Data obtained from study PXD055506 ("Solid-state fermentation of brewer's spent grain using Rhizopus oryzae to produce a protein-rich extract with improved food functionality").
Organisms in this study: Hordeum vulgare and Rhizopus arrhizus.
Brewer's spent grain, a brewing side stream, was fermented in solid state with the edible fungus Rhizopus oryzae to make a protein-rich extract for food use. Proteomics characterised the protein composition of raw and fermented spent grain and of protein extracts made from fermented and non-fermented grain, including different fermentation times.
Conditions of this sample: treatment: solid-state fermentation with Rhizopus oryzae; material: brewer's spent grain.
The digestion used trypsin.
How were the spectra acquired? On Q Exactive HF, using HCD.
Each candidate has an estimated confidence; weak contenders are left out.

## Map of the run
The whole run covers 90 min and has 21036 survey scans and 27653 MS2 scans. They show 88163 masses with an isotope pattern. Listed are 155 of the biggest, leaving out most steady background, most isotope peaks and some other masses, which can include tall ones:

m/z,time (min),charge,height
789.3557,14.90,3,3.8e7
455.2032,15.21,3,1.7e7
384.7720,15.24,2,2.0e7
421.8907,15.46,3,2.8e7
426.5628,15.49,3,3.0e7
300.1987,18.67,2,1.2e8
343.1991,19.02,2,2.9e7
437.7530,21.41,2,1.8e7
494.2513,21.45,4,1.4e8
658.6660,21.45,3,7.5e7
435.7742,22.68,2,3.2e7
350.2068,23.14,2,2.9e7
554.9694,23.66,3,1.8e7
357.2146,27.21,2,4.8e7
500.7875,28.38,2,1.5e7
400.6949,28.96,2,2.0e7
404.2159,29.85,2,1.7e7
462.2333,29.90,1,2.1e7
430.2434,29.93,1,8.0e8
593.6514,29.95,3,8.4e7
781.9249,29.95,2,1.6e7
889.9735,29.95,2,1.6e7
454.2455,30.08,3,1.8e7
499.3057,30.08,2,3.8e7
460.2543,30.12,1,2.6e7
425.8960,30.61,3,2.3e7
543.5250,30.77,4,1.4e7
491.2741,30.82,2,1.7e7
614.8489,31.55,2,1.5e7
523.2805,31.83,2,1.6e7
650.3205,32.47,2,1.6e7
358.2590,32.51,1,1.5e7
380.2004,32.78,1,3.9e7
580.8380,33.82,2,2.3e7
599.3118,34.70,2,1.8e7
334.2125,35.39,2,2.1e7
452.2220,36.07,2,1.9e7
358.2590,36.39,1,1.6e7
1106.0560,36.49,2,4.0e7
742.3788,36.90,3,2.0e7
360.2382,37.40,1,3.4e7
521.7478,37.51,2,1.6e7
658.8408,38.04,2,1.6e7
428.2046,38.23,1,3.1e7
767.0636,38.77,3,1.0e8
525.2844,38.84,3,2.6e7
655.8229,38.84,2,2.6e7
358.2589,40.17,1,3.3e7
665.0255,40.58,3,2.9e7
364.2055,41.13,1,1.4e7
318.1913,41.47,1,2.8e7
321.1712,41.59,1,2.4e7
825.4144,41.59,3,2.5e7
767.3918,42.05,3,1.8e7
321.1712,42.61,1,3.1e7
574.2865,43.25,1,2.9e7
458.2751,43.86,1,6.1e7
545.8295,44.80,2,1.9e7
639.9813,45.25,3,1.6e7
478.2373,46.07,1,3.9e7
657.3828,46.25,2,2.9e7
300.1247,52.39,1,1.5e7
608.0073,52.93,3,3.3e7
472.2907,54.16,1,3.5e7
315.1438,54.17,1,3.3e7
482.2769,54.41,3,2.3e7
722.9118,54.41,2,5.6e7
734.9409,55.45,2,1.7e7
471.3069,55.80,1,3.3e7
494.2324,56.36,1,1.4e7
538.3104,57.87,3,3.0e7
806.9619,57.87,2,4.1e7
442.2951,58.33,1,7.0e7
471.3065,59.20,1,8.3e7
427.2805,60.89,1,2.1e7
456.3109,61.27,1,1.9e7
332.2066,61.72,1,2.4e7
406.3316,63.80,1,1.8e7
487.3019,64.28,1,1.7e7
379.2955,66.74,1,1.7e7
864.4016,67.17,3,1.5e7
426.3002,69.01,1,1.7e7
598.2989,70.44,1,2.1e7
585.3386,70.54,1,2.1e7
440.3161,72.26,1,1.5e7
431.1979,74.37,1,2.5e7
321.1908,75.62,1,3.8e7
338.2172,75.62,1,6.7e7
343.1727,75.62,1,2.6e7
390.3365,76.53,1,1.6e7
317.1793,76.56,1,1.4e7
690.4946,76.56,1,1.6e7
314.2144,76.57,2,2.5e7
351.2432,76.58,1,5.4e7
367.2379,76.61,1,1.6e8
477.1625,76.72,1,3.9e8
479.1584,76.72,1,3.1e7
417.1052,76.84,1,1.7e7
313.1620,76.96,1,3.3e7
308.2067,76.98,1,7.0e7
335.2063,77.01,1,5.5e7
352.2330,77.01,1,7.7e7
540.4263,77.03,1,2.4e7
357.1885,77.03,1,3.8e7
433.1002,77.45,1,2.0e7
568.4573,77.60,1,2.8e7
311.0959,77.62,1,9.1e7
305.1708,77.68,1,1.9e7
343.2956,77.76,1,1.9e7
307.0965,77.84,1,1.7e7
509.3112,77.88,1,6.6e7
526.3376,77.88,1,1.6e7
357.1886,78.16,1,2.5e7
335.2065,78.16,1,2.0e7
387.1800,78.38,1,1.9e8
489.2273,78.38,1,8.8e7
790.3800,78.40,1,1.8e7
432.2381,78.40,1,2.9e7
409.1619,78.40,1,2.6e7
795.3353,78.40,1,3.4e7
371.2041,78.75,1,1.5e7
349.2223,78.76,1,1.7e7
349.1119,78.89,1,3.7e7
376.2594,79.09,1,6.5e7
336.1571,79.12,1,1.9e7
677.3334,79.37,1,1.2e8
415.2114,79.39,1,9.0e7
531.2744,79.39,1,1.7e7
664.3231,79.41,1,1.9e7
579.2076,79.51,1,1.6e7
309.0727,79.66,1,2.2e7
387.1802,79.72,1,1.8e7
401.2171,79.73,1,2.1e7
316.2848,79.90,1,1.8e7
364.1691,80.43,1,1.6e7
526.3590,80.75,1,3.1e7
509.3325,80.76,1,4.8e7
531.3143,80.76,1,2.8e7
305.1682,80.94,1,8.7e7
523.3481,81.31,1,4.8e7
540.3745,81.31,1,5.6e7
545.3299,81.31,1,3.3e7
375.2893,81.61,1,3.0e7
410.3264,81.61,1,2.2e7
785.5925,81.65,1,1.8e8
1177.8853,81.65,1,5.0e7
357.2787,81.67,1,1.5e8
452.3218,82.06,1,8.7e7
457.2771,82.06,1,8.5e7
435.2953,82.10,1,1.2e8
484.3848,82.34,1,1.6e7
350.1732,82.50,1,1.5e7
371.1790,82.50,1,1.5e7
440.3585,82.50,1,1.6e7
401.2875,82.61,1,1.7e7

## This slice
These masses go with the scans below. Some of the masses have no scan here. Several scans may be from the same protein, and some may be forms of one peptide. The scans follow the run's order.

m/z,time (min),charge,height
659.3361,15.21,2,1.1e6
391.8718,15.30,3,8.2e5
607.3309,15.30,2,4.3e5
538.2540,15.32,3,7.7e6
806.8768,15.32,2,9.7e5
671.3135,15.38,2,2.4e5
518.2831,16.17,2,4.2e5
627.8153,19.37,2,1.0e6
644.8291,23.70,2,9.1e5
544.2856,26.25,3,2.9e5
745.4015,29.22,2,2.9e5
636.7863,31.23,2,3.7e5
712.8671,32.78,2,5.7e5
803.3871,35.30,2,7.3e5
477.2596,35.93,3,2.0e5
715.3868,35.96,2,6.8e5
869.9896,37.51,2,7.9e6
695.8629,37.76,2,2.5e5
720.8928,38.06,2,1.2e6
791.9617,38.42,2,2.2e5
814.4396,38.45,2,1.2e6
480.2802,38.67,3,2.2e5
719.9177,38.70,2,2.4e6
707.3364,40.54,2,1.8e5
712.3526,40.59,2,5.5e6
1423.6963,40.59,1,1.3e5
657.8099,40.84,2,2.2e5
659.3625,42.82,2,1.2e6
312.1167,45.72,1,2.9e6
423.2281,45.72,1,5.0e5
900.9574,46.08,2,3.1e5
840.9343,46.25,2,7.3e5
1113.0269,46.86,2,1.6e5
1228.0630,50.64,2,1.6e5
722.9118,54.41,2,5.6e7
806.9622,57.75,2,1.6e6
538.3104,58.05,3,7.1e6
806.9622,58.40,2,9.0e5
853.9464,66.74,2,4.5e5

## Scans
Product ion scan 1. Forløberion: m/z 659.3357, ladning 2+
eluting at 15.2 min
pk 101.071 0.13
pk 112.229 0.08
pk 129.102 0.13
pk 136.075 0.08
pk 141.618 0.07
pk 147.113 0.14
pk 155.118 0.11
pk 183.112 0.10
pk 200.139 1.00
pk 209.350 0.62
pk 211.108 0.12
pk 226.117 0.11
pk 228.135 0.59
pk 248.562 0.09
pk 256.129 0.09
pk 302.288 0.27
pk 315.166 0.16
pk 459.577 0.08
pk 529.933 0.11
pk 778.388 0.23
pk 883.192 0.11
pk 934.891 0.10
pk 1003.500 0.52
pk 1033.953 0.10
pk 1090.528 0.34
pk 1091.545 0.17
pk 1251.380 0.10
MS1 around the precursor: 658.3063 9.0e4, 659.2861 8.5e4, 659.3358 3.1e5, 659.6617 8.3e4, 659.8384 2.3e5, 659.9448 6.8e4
Best candidate: NISPQSSEQTVK, highly likely, 90%
From: RRM domain-containing protein (G6F64_012068, A0A9P6WYI7)
Marked peaks:
101.071,immonium Q
129.102,y1-H2O
147.113,y1
200.139,a2
211.108,b2-NH3
226.117,int. PQ
228.135,b2
315.166,b3
778.388,y7
1003.500,y9
1090.528,y10

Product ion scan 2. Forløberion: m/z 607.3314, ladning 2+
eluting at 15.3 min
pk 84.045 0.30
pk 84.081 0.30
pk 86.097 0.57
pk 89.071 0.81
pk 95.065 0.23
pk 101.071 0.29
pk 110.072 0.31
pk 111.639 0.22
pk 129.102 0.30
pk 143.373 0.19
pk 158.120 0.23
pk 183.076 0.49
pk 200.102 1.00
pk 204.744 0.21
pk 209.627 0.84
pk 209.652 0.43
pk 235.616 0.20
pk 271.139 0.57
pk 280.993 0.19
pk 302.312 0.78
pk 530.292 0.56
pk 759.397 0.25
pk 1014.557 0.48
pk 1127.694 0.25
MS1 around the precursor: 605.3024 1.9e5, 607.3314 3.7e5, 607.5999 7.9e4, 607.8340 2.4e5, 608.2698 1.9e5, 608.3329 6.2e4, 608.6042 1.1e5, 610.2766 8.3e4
Best candidate: AQAALQTPTGQK, highly likely, 90%
From: a variant or close relative of RRM domain-containing protein (G6F64_012068, A0A9P6WYI7)
Marked peaks:
84.045,immonium Q-NH3
84.081,immonium K-NH3
86.097,immonium L/I
101.071,immonium Q
129.102,y1-H2O
183.076,b2-NH3
200.102,b2
271.139,b3
530.292,y5
759.397,y7
1014.557,y10

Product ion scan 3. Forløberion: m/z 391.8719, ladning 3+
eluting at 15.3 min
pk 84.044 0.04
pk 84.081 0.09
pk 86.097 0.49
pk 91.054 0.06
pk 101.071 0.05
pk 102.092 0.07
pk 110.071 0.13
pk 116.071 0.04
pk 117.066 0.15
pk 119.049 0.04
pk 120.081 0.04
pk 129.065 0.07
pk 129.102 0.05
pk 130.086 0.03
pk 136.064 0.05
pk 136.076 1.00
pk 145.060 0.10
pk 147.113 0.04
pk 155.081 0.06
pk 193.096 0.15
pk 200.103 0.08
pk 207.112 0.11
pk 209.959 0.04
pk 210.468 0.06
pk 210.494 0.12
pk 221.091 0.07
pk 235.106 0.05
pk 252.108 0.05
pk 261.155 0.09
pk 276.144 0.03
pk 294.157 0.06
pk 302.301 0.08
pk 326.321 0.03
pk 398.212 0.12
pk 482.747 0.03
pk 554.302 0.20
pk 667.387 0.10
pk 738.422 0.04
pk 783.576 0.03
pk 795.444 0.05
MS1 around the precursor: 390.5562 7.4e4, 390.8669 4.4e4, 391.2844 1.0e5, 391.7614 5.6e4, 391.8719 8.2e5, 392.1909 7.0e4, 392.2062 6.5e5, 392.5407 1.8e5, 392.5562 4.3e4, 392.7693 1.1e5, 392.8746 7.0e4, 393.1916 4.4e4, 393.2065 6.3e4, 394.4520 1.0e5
Best candidate: SGYAGALGVHNK, almost certain, 99%
From: Hydrophobic surface binding protein (G6F51_010688, A0A9P7C604)
Marked peaks:
84.081,immonium K-NH3
86.097,immonium L/I
101.071,int. AG-CO
110.071,immonium H
117.066,a2
129.065,int. AG
129.102,y1-H2O
130.086,y1-NH3
136.076,immonium Y
145.060,b2
147.113,y1
193.096,int. GY-CO
200.103,int. AGA
207.112,int. YA-CO
221.091,int. GY
235.106,int. YA
252.108,int. HN
261.155,y2
294.157,int. GVH
398.212,y3
554.302,y5
667.387,y6
738.422,y7
795.444,y8

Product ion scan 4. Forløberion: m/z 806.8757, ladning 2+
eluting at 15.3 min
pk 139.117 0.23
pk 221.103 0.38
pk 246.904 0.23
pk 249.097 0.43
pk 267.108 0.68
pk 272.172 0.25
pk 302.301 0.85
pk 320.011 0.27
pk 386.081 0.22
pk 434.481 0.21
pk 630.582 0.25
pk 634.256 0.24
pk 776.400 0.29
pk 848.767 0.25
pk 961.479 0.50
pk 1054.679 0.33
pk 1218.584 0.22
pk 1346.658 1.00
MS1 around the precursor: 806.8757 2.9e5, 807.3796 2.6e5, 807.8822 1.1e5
Best candidate: EHGAQEGQAGTGAFPR, highly likely, 90%
From: Dimeric alpha-amylase inhibitor (AAI, C3VWZ9, Hordeum vulgare)
Marked peaks:
249.097,b2-H2O
267.108,b2
272.172,y2
634.256,b6-H2O
776.400,y8
961.479,y10
1218.584,y12
1346.658,y14

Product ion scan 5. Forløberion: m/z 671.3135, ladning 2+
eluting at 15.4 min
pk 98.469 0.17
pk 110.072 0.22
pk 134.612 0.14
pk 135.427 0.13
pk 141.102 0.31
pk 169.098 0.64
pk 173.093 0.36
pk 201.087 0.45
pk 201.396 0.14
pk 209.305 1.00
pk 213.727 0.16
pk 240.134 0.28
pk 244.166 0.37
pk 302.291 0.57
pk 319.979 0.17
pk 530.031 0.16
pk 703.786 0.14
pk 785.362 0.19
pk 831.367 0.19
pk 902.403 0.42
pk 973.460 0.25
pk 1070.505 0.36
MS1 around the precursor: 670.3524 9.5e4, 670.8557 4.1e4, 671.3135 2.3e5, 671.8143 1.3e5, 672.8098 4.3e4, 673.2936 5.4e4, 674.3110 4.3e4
Best candidate: EAAPAAAEEEEPK, almost certain, 99%
From: Elongation factor 1-gamma (G6F51_004261, A0A9P6YFU2)
Marked peaks:
173.093,a2
201.087,b2
240.134,int. AAP
244.166,y2
831.367,y7
902.403,y8
973.460,y9
1070.505,y10

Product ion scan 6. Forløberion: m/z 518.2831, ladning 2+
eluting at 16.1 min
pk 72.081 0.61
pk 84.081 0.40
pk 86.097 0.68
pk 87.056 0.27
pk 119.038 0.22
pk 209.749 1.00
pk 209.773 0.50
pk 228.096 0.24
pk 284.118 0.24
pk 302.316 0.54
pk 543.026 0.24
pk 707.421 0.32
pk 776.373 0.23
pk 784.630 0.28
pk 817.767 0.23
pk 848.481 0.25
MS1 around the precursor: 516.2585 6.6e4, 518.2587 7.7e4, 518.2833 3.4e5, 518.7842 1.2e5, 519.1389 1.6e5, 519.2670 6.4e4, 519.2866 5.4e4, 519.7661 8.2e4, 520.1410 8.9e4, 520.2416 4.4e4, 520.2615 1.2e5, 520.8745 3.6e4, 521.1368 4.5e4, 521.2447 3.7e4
Best candidate: [Acetyl]-ANTPHGGVLK, highly likely, 90%
From: Sulfate adenylyltransferase (MET3, A0A9P7CE10)
Marked peaks:
72.081,immonium V
84.081,immonium K-NH3
86.097,immonium L/I
87.056,immonium N
228.096,b2
707.421,y7
776.373,b8

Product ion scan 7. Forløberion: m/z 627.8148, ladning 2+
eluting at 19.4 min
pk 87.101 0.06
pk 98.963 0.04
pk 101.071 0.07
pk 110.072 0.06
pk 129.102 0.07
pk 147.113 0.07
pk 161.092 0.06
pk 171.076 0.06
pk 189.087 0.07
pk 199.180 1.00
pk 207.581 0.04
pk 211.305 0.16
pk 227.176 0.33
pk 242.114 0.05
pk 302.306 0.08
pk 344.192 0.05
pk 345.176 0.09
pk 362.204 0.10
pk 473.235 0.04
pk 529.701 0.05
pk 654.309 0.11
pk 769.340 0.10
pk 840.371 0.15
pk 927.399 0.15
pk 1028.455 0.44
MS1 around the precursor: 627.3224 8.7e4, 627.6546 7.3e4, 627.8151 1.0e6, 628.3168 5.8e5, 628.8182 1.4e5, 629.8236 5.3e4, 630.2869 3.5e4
Best candidate: LITSADYEQSK, almost certain, 99%
From: Aldoketomutase (G6F51_010975, A0A9P7C4U1)
Marked peaks:
101.071,immonium Q
129.102,y1-H2O
147.113,y1
161.092,int. TS-CO
171.076,int. TS-H2O
189.087,int. TS
199.180,a2
227.176,b2
344.192,y3-H2O
345.176,y3-NH3
362.204,y3
473.235,y4-H2O
654.309,y5
769.340,y6
840.371,y7
927.399,y8
1028.455,y9

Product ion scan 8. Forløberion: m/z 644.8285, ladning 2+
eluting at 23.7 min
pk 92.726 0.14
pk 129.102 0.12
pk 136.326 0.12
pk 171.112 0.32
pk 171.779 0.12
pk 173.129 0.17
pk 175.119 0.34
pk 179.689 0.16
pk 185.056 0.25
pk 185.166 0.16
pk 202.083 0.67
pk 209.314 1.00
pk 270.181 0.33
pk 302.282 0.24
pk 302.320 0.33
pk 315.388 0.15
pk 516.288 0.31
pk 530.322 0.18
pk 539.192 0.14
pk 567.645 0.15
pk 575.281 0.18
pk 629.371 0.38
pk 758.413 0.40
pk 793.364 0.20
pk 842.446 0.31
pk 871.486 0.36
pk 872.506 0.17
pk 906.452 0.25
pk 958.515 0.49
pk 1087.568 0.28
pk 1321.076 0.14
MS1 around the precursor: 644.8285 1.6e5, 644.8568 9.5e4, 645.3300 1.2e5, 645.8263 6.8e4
Best candidate: SNESLELNVQR, almost certain, 99%
From: 60S ribosomal protein L13 (G6F51_005939, A0A9P7CBQ0)
Marked peaks:
175.119,y1
185.056,b2-NH3
202.083,b2
516.288,y4
629.371,y5
758.413,y6
871.486,y7
958.515,y8
1087.568,y9

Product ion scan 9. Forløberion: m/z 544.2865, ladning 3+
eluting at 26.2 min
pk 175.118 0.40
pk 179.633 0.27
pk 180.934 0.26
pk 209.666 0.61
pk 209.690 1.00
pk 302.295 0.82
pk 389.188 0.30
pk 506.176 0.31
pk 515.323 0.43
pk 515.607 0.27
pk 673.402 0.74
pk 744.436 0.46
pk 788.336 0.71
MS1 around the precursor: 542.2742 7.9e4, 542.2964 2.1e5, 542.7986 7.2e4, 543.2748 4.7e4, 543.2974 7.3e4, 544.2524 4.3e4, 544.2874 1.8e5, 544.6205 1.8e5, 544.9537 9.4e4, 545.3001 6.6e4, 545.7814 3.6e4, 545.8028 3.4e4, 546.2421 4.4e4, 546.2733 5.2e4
Best candidate: KGDSEAAEVASAVQLR, highly likely, 90%
From: 60S ribosomal protein L13 (G6F51_005939, A0A9P7CBQ0)
Marked peaks:
175.118,y1
515.323,y4
673.402,y6
744.436,y7
788.336,b8

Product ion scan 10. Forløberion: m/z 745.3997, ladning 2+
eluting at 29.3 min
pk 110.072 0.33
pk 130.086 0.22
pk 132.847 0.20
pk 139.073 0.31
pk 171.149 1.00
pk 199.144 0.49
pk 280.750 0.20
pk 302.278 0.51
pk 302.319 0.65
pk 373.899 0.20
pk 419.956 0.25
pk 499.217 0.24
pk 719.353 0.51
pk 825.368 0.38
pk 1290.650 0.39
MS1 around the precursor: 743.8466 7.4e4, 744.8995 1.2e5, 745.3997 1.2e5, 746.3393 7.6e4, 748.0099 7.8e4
Best candidate: VVSLTNGVLSENEK selected as M+1, about even, 60%; alternatively something else, about even, 40%
From: 3'(2'),5'-bisphosphate nucleotidase (G6F64_008388, A0A9P6X509), if the peptide is right
Marked peaks:
130.086,y1-NH3
171.149,a2
199.144,b2
719.353,y6
1290.650,y12

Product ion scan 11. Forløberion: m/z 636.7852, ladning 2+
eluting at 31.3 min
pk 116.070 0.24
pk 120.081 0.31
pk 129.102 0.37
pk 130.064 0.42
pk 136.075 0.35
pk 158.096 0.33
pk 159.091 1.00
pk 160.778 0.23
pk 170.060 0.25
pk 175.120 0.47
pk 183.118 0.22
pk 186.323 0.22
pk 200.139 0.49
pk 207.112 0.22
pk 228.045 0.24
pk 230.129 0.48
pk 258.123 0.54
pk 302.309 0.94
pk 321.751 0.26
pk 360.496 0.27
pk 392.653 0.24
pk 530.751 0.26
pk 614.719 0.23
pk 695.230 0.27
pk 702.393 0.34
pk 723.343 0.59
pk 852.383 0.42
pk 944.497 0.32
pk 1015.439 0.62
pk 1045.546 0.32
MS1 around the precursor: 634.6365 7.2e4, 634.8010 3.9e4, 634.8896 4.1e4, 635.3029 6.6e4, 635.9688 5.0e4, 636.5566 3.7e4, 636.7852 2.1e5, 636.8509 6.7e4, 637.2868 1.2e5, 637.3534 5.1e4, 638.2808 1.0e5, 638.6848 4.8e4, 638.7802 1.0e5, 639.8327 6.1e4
Best candidate: WAYETFGNER, highly likely, 90%
From: Biotin carboxylase (G6F51_003122, A0A9P6YIG0)
Marked peaks:
120.081,immonium F
136.075,immonium Y
159.091,immonium W
175.120,y1
230.129,a2
258.123,b2
723.343,y6
852.383,y7
1015.439,y8

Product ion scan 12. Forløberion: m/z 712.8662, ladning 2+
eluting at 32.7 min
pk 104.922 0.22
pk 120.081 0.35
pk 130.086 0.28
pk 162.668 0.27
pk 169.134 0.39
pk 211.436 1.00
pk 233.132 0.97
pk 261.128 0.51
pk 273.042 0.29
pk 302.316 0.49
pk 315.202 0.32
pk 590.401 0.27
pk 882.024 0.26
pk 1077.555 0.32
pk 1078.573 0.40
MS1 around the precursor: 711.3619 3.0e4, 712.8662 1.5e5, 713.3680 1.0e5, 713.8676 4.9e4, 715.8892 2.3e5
Best candidate: M[Oxidation]ISPFYNQLPAK, more likely than not, 70%; alternatively something else, less likely, 30%
From: Thioredoxin-like protein 1 (G6F51_004627, A0A9P7CCW6), if the peptide is right
Marked peaks:
120.081,immonium F
130.086,y1-NH3
233.132,a2
261.128,b2
315.202,y3
1077.555,y9

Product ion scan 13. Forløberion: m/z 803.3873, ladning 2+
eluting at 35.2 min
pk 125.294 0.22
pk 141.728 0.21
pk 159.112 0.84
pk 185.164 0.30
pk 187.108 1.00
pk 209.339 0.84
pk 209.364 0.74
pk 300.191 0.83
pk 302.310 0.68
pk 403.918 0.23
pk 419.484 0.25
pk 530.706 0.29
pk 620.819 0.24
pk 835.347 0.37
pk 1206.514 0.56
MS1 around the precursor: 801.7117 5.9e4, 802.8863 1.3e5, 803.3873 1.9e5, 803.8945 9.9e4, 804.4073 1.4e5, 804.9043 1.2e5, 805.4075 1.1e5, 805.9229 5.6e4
Best candidate: SVLVEEIEDEGETR selected as M+1, highly likely, 90%
From: Biotin carboxylase (G6F51_003122, A0A9P6YIG0)
Marked peaks:
159.112,a2
187.108,b2
300.191,b3
835.347,y7
1206.514,y10

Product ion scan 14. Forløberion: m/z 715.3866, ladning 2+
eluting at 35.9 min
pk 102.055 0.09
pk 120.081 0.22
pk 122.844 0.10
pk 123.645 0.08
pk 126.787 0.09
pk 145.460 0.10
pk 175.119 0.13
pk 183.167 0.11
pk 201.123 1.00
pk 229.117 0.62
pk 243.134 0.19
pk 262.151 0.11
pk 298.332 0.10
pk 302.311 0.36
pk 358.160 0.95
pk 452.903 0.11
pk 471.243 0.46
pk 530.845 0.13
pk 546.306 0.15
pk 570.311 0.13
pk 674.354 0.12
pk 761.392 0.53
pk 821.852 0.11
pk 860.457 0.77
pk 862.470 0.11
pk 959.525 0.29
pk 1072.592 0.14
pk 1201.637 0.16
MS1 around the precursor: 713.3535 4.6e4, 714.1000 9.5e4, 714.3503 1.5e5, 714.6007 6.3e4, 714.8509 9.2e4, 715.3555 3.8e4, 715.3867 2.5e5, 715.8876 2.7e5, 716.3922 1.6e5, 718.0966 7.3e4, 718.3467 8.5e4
Best candidate: DIELVVSQANVSR, almost certain, 99%
From: Nascent polypeptide-associated complex subunit alpha (G6F51_000271, A0A9P7CHA5)
Marked peaks:
102.055,immonium E
175.119,y1
201.123,a2
229.117,b2
243.134,int. IE
262.151,y2
358.160,b3
471.243,b4
546.306,y5
570.311,b5
674.354,y6
761.392,y7
860.457,y8
959.525,y9
1072.592,y10
1201.637,y11

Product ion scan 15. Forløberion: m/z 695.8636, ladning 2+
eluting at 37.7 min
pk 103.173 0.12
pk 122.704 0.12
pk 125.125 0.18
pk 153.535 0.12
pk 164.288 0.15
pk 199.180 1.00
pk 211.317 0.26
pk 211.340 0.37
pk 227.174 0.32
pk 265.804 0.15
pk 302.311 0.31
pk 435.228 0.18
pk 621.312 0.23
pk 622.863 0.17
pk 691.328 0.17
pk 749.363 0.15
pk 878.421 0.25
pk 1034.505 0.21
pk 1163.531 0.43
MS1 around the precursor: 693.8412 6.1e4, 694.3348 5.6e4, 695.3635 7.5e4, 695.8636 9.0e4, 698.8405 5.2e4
Best candidate: LIEGVEQWPYR selected as M+1, almost certain, 99%
From: T-complex protein 1 subunit gamma (G6F64_002900, A0A9P6XFE9)
Marked peaks:
199.180,a2
227.174,b2
435.228,y3
621.312,y4
749.363,y5
878.421,y6
1034.505,y8
1163.531,y9

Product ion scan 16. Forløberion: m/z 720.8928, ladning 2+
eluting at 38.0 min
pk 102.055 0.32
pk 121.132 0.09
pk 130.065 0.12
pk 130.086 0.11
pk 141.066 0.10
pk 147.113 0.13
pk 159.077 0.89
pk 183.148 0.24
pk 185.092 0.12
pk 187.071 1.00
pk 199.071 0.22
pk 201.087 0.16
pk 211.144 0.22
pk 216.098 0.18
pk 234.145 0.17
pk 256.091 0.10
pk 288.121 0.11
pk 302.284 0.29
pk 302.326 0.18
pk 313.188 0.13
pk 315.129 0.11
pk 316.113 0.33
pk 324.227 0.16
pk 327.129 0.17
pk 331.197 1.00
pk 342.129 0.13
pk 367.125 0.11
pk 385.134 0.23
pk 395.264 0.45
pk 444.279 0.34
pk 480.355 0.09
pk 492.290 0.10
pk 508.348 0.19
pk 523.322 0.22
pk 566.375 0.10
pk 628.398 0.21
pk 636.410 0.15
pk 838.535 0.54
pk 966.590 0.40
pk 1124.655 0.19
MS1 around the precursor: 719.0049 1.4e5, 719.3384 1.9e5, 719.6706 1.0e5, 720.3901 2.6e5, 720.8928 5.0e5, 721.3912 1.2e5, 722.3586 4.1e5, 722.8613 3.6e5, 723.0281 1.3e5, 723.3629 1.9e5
Best candidate: DAESAGAPILALPSK selected as M+1, almost certain, 99%
From: Dienelactone hydrolase domain-containing protein (G6F51_008864, A0A9P7C8B2)
Marked peaks:
102.055,immonium E
130.086,y1-NH3
147.113,y1
159.077,a2
183.148,int. PI-CO
185.092,int. PS
187.071,b2
201.087,int. AE
211.144,int. PI
216.098,int. SAG
234.145,y2
288.121,a3
313.188,y3-H2O
316.113,b3
324.227,int. PIL
331.197,y3
385.134,b4-H2O
395.264,int. APIL
444.279,y4
508.348,int. PILAL
628.398,y6
838.535,y8
966.590,y10
1124.655,y12

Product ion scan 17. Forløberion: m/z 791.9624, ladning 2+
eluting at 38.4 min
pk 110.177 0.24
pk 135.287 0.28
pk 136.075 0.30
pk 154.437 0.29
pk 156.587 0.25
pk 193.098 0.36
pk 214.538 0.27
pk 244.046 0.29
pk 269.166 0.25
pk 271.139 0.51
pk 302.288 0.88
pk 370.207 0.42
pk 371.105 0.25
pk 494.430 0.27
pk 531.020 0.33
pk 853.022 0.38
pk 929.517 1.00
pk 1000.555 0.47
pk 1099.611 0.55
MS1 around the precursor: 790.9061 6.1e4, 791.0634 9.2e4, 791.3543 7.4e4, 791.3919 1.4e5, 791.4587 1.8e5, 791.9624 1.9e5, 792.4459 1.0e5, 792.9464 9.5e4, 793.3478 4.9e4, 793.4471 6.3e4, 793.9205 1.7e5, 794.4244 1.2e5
Best candidate: AGAAVIVAPIAPYAAAR selected as M+1, highly likely, 90%
From: Sulfate adenylyltransferase (MET3, A0A9P7CE10)
Marked peaks:
136.075,immonium Y
271.139,b4
370.207,b5
929.517,y9
1000.555,y10

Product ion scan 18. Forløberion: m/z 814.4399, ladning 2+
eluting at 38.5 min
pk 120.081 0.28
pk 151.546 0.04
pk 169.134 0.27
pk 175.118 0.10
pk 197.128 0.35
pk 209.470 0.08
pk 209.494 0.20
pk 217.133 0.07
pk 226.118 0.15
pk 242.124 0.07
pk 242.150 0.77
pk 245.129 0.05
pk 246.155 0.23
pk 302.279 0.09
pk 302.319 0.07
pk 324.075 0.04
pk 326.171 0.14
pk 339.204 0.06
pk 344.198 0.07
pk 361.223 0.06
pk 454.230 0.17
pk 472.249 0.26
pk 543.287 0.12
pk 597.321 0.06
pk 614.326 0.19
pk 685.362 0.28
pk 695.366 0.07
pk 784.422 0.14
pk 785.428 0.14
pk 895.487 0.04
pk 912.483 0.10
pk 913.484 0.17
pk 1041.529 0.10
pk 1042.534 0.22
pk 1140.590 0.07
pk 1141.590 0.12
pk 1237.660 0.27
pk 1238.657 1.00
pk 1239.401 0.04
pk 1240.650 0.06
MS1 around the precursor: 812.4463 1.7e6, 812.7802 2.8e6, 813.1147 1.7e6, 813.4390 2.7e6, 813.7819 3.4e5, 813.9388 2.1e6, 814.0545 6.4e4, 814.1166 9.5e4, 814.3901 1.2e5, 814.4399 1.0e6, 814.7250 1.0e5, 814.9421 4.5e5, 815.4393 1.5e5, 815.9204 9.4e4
Best candidate: GALFPVEQVAAAPEAR selected as M+2, almost certain, 99%
From: a variant or close relative of 60S ribosomal protein L13 (G6F51_005939, A0A9P7CBQ0)
Marked peaks:
120.081,immonium F
169.134,int. PV-CO
175.118,y1
197.128,int. PV
217.133,int. FP-CO
242.150,b3
245.129,int. FP
246.155,y2
326.171,int. PVE
344.198,int. FPV
454.230,int. PVEQ
472.249,y4
543.287,y5
614.326,y6
685.362,y7
784.422,y8
785.428,y8 13C
912.483,y9
913.484,y9 13C
1041.529,y10
1042.534,y10 13C
1140.590,y11
1141.590,y11 13C
1237.660,y12
1238.657,y12 13C

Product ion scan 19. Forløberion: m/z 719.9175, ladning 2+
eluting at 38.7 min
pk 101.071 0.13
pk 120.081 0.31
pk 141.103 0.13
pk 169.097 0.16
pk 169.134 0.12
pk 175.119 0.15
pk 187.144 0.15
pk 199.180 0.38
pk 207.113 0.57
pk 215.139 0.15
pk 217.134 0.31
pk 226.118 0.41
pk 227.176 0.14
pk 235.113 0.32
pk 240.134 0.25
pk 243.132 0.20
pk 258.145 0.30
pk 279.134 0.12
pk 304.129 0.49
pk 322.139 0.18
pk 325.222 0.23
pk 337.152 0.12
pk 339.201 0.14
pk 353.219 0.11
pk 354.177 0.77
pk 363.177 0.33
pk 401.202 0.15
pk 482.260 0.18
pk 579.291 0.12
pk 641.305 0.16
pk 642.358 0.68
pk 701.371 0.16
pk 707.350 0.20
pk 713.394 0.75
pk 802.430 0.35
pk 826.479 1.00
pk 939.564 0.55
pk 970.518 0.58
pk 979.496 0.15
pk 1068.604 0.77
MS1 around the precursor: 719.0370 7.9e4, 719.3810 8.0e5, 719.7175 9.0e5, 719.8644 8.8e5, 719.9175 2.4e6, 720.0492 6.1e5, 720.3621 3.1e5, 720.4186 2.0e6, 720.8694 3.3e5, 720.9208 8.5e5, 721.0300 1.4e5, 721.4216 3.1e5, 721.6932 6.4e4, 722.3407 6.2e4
Best candidate: VGTIEIIAPQIER, almost certain, 99%
From: Dienelactone hydrolase domain-containing protein (G6F51_008864, A0A9P7C8B2)
Marked peaks:
101.071,immonium Q
175.119,y1
240.134,b3-H2O
258.145,b3
339.201,int. PQI
353.219,b4-H2O
401.202,int. GTIE
482.260,b5-H2O
642.358,y5
713.394,y6
826.479,y7
939.564,y8
1068.604,y9

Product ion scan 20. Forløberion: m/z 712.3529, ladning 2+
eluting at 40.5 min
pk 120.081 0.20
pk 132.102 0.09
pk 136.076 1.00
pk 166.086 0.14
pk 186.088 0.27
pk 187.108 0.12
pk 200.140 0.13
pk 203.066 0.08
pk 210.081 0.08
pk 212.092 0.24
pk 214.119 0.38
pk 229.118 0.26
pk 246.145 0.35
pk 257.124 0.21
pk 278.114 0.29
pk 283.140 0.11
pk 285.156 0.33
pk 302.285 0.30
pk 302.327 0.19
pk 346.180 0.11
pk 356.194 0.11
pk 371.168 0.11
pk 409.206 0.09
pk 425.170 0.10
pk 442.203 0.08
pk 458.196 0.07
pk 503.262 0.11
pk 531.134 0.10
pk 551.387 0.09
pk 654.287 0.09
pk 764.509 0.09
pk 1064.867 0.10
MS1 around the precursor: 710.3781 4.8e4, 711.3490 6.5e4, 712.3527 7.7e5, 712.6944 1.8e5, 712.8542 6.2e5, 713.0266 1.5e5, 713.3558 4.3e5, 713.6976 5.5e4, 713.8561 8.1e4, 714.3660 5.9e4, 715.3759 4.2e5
Best candidate: VNAAFANANAAYNI, almost certain, 99%
From: Hydrophobic surface binding protein (G6F51_010688, A0A9P7C604)
Marked peaks:
120.081,immonium F
132.102,y1
136.076,immonium Y
186.088,int. NA
214.119,b2
229.118,y2-NH3
246.145,y2
257.124,int. NAA
278.114,int. YN
285.156,b3
356.194,b4
371.168,int. ANAN
409.206,y3
503.262,b5

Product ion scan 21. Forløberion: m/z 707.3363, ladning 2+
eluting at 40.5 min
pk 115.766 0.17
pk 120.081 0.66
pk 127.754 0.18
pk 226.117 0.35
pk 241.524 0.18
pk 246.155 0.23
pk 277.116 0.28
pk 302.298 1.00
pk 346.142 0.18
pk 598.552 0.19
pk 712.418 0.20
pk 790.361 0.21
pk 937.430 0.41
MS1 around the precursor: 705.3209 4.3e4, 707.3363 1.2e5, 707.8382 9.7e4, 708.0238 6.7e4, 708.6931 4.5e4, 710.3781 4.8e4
Best candidate: FESIFASVGDDAR, highly likely, 90%
From: Histone-binding protein RBBP4-like N-terminal domain-containing protein (G6F51_003178, A0A9P6YJF1)
Marked peaks:
120.081,immonium F
246.155,y2
277.116,b2
346.142,b3-H2O
790.361,y8
937.430,y9

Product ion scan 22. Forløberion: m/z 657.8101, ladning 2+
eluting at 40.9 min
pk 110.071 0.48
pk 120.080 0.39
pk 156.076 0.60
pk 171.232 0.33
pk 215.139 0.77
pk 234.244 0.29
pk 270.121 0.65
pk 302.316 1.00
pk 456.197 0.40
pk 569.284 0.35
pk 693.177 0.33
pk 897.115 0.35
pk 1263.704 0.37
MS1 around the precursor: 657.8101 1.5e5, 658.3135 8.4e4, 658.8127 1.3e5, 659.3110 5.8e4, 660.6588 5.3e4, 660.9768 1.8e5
Best candidate: EIAM[Oxidation]DGLLWGGH, highly likely, 85%; alternatively something else, less likely, 15%
From: Elongation factor 1-beta (G6F51_006737, A0A9P6YAG8)
Marked peaks:
110.071,immonium H
156.076,y1
215.139,a2
270.121,y3
456.197,y4
569.284,y5

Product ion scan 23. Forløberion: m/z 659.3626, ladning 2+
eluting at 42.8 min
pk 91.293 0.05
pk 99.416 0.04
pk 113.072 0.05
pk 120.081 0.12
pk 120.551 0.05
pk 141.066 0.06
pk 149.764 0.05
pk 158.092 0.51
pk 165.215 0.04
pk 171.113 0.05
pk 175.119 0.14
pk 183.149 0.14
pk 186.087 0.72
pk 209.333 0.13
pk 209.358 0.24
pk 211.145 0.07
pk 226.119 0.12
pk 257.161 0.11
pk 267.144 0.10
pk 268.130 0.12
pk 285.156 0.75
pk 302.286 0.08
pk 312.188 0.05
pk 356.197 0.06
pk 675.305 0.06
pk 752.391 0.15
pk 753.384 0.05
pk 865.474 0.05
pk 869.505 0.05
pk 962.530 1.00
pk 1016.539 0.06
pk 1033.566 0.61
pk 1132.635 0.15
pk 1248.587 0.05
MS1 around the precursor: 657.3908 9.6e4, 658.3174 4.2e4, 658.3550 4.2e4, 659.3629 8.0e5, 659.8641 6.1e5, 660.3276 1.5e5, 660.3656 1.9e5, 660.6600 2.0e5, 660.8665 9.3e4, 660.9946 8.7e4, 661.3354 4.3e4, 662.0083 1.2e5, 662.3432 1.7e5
Best candidate: NAVAPLTSIFER, almost certain, 99%
From: Biotin carboxylase (G6F51_003122, A0A9P6YIG0)
Marked peaks:
120.081,immonium F
158.092,a2
171.113,int. AV
175.119,y1
183.149,int. PL-CO
186.087,b2
211.145,int. PL
257.161,a3
267.144,b3-H2O
268.130,b3-NH3
285.156,b3
356.197,b4
752.391,y6
865.474,y7
962.530,y8
1016.539,y9-NH3
1033.566,y9
1132.635,y10

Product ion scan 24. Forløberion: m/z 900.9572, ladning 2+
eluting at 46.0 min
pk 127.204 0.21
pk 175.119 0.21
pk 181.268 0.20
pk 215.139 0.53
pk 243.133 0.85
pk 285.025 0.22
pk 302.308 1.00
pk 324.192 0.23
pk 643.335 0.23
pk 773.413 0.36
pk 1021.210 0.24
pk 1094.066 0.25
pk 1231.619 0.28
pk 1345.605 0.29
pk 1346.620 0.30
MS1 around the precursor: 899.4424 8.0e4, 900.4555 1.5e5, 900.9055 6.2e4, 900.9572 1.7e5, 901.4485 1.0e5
Best candidate: ELVLDEDNVLQEVER selected as M+1, highly likely, 90%
From: Biotin carboxylase (G6F51_003122, A0A9P6YIG0)
Marked peaks:
175.119,y1
215.139,a2
243.133,b2
324.192,b3-H2O
773.413,y6
1345.605,y11
1346.620,y11 13C

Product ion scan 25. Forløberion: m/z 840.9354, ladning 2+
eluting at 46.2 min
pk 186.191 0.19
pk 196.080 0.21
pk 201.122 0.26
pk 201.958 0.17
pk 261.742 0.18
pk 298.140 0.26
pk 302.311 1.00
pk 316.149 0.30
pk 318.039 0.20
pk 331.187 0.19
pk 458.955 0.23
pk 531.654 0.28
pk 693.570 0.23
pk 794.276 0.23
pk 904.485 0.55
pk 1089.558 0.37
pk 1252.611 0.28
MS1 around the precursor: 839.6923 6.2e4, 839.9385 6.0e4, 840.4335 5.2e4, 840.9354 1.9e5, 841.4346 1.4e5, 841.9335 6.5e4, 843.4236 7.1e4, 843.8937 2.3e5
Best candidate: VTDIYGQPLDFSIGR, highly likely, 90%
From: 3'(2'),5'-bisphosphate nucleotidase (G6F64_008388, A0A9P6X509)
Marked peaks:
201.122,b2
298.140,b3-H2O
316.149,b3
904.485,y8
1089.558,y10

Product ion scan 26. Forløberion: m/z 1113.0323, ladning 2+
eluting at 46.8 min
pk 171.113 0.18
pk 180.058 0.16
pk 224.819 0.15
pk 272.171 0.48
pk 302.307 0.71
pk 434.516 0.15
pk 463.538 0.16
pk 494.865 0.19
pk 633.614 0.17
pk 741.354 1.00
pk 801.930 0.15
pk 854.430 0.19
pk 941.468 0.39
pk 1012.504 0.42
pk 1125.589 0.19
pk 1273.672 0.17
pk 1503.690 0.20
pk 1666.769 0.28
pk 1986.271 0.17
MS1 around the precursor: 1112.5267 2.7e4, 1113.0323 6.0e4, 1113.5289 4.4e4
Best candidate: AVESATYDDFLASLPENEPR selected as M+1, highly likely, 90%
From: Cofilin (G6F51_004813, A0A9P7CD04)
Marked peaks:
171.113,b2
272.171,y2
741.354,y6
854.430,y7
941.468,y8
1012.504,y9
1125.589,y10

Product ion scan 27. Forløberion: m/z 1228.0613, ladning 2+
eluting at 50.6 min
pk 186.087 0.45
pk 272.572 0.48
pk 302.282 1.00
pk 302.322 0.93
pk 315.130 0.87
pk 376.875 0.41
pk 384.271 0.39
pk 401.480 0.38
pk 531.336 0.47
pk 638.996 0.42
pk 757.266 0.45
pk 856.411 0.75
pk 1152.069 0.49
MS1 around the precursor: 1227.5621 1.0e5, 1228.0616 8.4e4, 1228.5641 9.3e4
Best candidate: GQEVPFEIYDAADYPSYNFTK selected as M+1, about even, 60%; alternatively something else, about even, 40%
From: a variant or close relative of Elongation factor 1-gamma (G6F51_004261, A0A9P6YFU2), if the peptide is right
Marked peaks:
186.087,b2
315.130,b3
856.411,y7

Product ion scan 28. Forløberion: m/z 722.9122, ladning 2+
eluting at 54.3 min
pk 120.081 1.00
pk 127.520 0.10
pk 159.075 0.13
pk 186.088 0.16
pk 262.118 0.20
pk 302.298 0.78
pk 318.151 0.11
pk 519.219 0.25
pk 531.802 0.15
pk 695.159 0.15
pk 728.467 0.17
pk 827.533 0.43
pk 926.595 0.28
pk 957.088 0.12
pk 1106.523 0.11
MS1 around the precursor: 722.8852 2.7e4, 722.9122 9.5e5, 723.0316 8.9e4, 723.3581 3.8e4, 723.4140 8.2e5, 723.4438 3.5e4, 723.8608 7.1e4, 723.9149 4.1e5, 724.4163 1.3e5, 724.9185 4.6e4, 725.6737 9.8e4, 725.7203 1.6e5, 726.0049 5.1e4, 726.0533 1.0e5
Best candidate: DAFNAVVLAANIVK, about even, 60%; alternatively something else, about even, 40%
From: Hydrophobic surface binding protein (G6F51_010688, A0A9P7C604), if the peptide is right
Marked peaks:
120.081,immonium F
159.075,a2
186.088,int. NA
262.118,int. FN
519.219,b5
728.467,y7
827.533,y8
926.595,y9

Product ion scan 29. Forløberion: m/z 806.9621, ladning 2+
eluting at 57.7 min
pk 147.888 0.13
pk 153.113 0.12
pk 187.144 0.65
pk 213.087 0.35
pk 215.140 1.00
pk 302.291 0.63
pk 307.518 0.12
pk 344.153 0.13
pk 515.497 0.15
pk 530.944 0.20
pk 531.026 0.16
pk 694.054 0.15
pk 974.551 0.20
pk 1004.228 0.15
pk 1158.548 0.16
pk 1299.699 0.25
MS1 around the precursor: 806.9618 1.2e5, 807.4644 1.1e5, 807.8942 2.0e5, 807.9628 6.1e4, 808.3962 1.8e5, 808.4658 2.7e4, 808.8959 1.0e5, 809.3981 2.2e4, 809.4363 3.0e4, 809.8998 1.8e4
Best candidate: TLVPDIESALGAIVSK, about even, 60%; alternatively something else, about even, 40%
From: Hydrophobic surface binding protein (G6F51_010688, A0A9P7C604), if the peptide is right
Marked peaks:
187.144,a2
213.087,int. PD
215.140,b2
974.551,y10
1299.699,y13

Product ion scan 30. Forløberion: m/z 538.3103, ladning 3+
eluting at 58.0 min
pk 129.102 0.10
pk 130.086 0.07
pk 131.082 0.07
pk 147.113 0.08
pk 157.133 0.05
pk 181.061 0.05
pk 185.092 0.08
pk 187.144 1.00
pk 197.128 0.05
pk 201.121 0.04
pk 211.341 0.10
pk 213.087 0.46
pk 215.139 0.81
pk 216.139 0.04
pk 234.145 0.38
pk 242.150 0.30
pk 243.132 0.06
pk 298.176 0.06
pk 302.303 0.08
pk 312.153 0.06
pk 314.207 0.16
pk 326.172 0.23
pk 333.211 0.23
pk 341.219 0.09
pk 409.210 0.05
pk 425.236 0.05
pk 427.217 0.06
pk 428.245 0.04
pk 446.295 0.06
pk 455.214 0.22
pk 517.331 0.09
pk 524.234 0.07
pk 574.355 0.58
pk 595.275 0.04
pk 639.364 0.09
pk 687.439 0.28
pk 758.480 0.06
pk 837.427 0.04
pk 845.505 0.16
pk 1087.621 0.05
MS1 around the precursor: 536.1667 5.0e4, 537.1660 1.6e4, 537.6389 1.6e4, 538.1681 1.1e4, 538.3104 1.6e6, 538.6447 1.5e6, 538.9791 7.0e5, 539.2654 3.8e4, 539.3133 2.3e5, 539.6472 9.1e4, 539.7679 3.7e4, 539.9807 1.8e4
Best candidate: TLVPDIESALGAIVSK, almost certain, 99%
From: Hydrophobic surface binding protein (G6F51_010688, A0A9P7C604)
Marked peaks:
129.102,y1-H2O
130.086,y1-NH3
147.113,y1
185.092,int. PD-CO
187.144,a2
197.128,b2-H2O
213.087,int. PD
215.139,b2
234.145,y2
242.150,int. ALG
243.132,int. IE
312.153,int. VPD
314.207,b3
326.172,int. PDI
333.211,y3
341.219,int. GAIV
425.236,int. LVPD
446.295,y4
455.214,int. PDIE
517.331,y5
574.355,y6
639.364,b6
687.439,y7
758.480,y8
837.427,b8-H2O
845.505,y9
1087.621,y11

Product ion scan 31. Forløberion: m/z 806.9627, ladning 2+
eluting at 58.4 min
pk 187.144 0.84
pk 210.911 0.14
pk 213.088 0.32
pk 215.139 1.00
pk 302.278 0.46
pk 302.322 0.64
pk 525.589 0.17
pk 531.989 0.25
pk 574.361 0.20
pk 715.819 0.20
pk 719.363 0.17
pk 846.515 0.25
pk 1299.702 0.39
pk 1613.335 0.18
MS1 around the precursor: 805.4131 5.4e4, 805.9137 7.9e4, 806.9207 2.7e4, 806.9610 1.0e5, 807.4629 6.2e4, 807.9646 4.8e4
Best candidate: TLVPDIESALGAIVSK, about even, 60%; alternatively something else, about even, 40%
From: Hydrophobic surface binding protein (G6F51_010688, A0A9P7C604), if the peptide is right
Marked peaks:
187.144,a2
213.088,int. PD
215.139,b2
574.361,y6
1299.702,y13

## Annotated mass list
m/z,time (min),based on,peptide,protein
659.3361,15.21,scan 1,NISPQSSEQTVK,RRM domain-containing protein (A0A9P6WYI7)
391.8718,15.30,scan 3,SGYAGALGVHNK,Hydrophobic surface binding protein (A0A9P7C604)
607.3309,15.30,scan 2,AQAALQTPTGQK,a variant or close relative of RRM domain-containing protein (A0A9P6WYI7)
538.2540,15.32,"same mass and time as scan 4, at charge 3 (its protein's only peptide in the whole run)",EHGAQEGQAGTGAFPR,AAI (rests on one peptide)
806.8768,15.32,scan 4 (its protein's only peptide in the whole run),EHGAQEGQAGTGAFPR,AAI (rests on one peptide)
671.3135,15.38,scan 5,EAAPAAAEEEEPK,Elongation factor 1-gamma (A0A9P6YFU2)
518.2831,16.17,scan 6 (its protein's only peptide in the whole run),[Acetyl]-ANTPHGGVLK,MET3 (rests on one peptide)
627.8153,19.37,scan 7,LITSADYEQSK,Aldoketomutase (A0A9P7C4U1)
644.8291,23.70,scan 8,SNESLELNVQR,60S ribosomal protein L13 (A0A9P7CBQ0)
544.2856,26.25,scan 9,KGDSEAAEVASAVQLR,60S ribosomal protein L13 (A0A9P7CBQ0)
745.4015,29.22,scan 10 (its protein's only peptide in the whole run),VVSLTNGVLSENEK selected as M+1 (uncertain),"3'(2'),5'-bisphosphate nucleotidase (A0A9P6X509), if the peptide is right (rests on one peptide)"
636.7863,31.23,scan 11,WAYETFGNER,Biotin carboxylase (A0A9P6YIG0)
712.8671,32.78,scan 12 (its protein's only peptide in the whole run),M[Oxidation]ISPFYNQLPAK (uncertain),"Thioredoxin-like protein 1 (A0A9P7CCW6), if the peptide is right (rests on one peptide)"
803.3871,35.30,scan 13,SVLVEEIEDEGETR selected as M+1,Biotin carboxylase (A0A9P6YIG0)
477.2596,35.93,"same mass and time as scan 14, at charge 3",DIELVVSQANVSR,Nascent polypeptide-associated complex subunit alpha (A0A9P7CHA5)
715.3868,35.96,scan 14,DIELVVSQANVSR,Nascent polypeptide-associated complex subunit alpha (A0A9P7CHA5)
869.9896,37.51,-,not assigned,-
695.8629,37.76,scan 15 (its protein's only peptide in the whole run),LIEGVEQWPYR selected as M+1,T-complex protein 1 subunit gamma (A0A9P6XFE9) (rests on one peptide)
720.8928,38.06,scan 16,DAESAGAPILALPSK selected as M+1,Dienelactone hydrolase domain-containing protein (A0A9P7C8B2)
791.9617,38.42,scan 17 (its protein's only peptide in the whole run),AGAAVIVAPIAPYAAAR selected as M+1,MET3 (rests on one peptide)
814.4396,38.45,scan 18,GALFPVEQVAAAPEAR selected as M+2,a variant or close relative of 60S ribosomal protein L13 (A0A9P7CBQ0)
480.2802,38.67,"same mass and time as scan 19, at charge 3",VGTIEIIAPQIER,Dienelactone hydrolase domain-containing protein (A0A9P7C8B2)
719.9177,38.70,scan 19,VGTIEIIAPQIER,Dienelactone hydrolase domain-containing protein (A0A9P7C8B2)
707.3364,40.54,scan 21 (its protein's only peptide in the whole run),FESIFASVGDDAR,Histone-binding protein RBBP4-like N-terminal domain-containing protein (A0A9P6YJF1) (rests on one peptide)
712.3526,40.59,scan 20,VNAAFANANAAYNI,Hydrophobic surface binding protein (A0A9P7C604)
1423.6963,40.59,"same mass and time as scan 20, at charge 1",VNAAFANANAAYNI,Hydrophobic surface binding protein (A0A9P7C604)
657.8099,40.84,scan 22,EIAM[Oxidation]DGLLWGGH,Elongation factor 1-beta (A0A9P6YAG8)
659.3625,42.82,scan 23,NAVAPLTSIFER,Biotin carboxylase (A0A9P6YIG0)
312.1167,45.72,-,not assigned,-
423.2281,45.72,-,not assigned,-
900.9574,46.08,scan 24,ELVLDEDNVLQEVER selected as M+1,Biotin carboxylase (A0A9P6YIG0)
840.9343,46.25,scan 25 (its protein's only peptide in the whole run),VTDIYGQPLDFSIGR,"3'(2'),5'-bisphosphate nucleotidase (A0A9P6X509) (rests on one peptide)"
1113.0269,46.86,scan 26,AVESATYDDFLASLPENEPR selected as M+1,Cofilin (A0A9P7CD04)
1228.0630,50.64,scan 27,GQEVPFEIYDAADYPSYNFTK selected as M+1 (uncertain),"a variant or close relative of Elongation factor 1-gamma (A0A9P6YFU2), if the peptide is right"
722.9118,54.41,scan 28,DAFNAVVLAANIVK (uncertain),"Hydrophobic surface binding protein (A0A9P7C604), if the peptide is right"
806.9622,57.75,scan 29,TLVPDIESALGAIVSK (uncertain),"Hydrophobic surface binding protein (A0A9P7C604), if the peptide is right"
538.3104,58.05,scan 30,TLVPDIESALGAIVSK,Hydrophobic surface binding protein (A0A9P7C604)
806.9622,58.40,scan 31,TLVPDIESALGAIVSK (uncertain),"Hydrophobic surface binding protein (A0A9P7C604), if the peptide is right"
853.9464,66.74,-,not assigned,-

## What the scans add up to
- Scans 1 and 2: 2 peptides of RRM domain-containing protein (G6F64_012068, A0A9P6WYI7) or of its close relatives.
- Scans 3, 20 and 30: 3 peptides of Hydrophobic surface binding protein (G6F51_010688, A0A9P7C604). These scans cover residues 58-69, 105-120 and 171-184 of its 184 residues. Scans 28, 29 and 31 may belong here too.
- Scans 6 and 17: 2 peptides of Sulfate adenylyltransferase (MET3, A0A9P7CE10). These scans cover residues 2-11 and 469-485 of its 574 residues.
- Scans 8, 9 and 18: 3 peptides of 60S ribosomal protein L13 (G6F51_005939, A0A9P7CBQ0) or of its close relatives.
- Scans 11, 13, 23 and 24: 4 peptides of Biotin carboxylase (G6F51_003122, A0A9P6YIG0). These scans cover residues 60-69, 882-893, 1517-1531 and 1650-1663 of its 2215 residues.
- Scans 16 and 19: 2 peptides of Dienelactone hydrolase domain-containing protein (G6F51_008864, A0A9P7C8B2). These scans cover residues 99-111 and 161-175 of its 243 residues.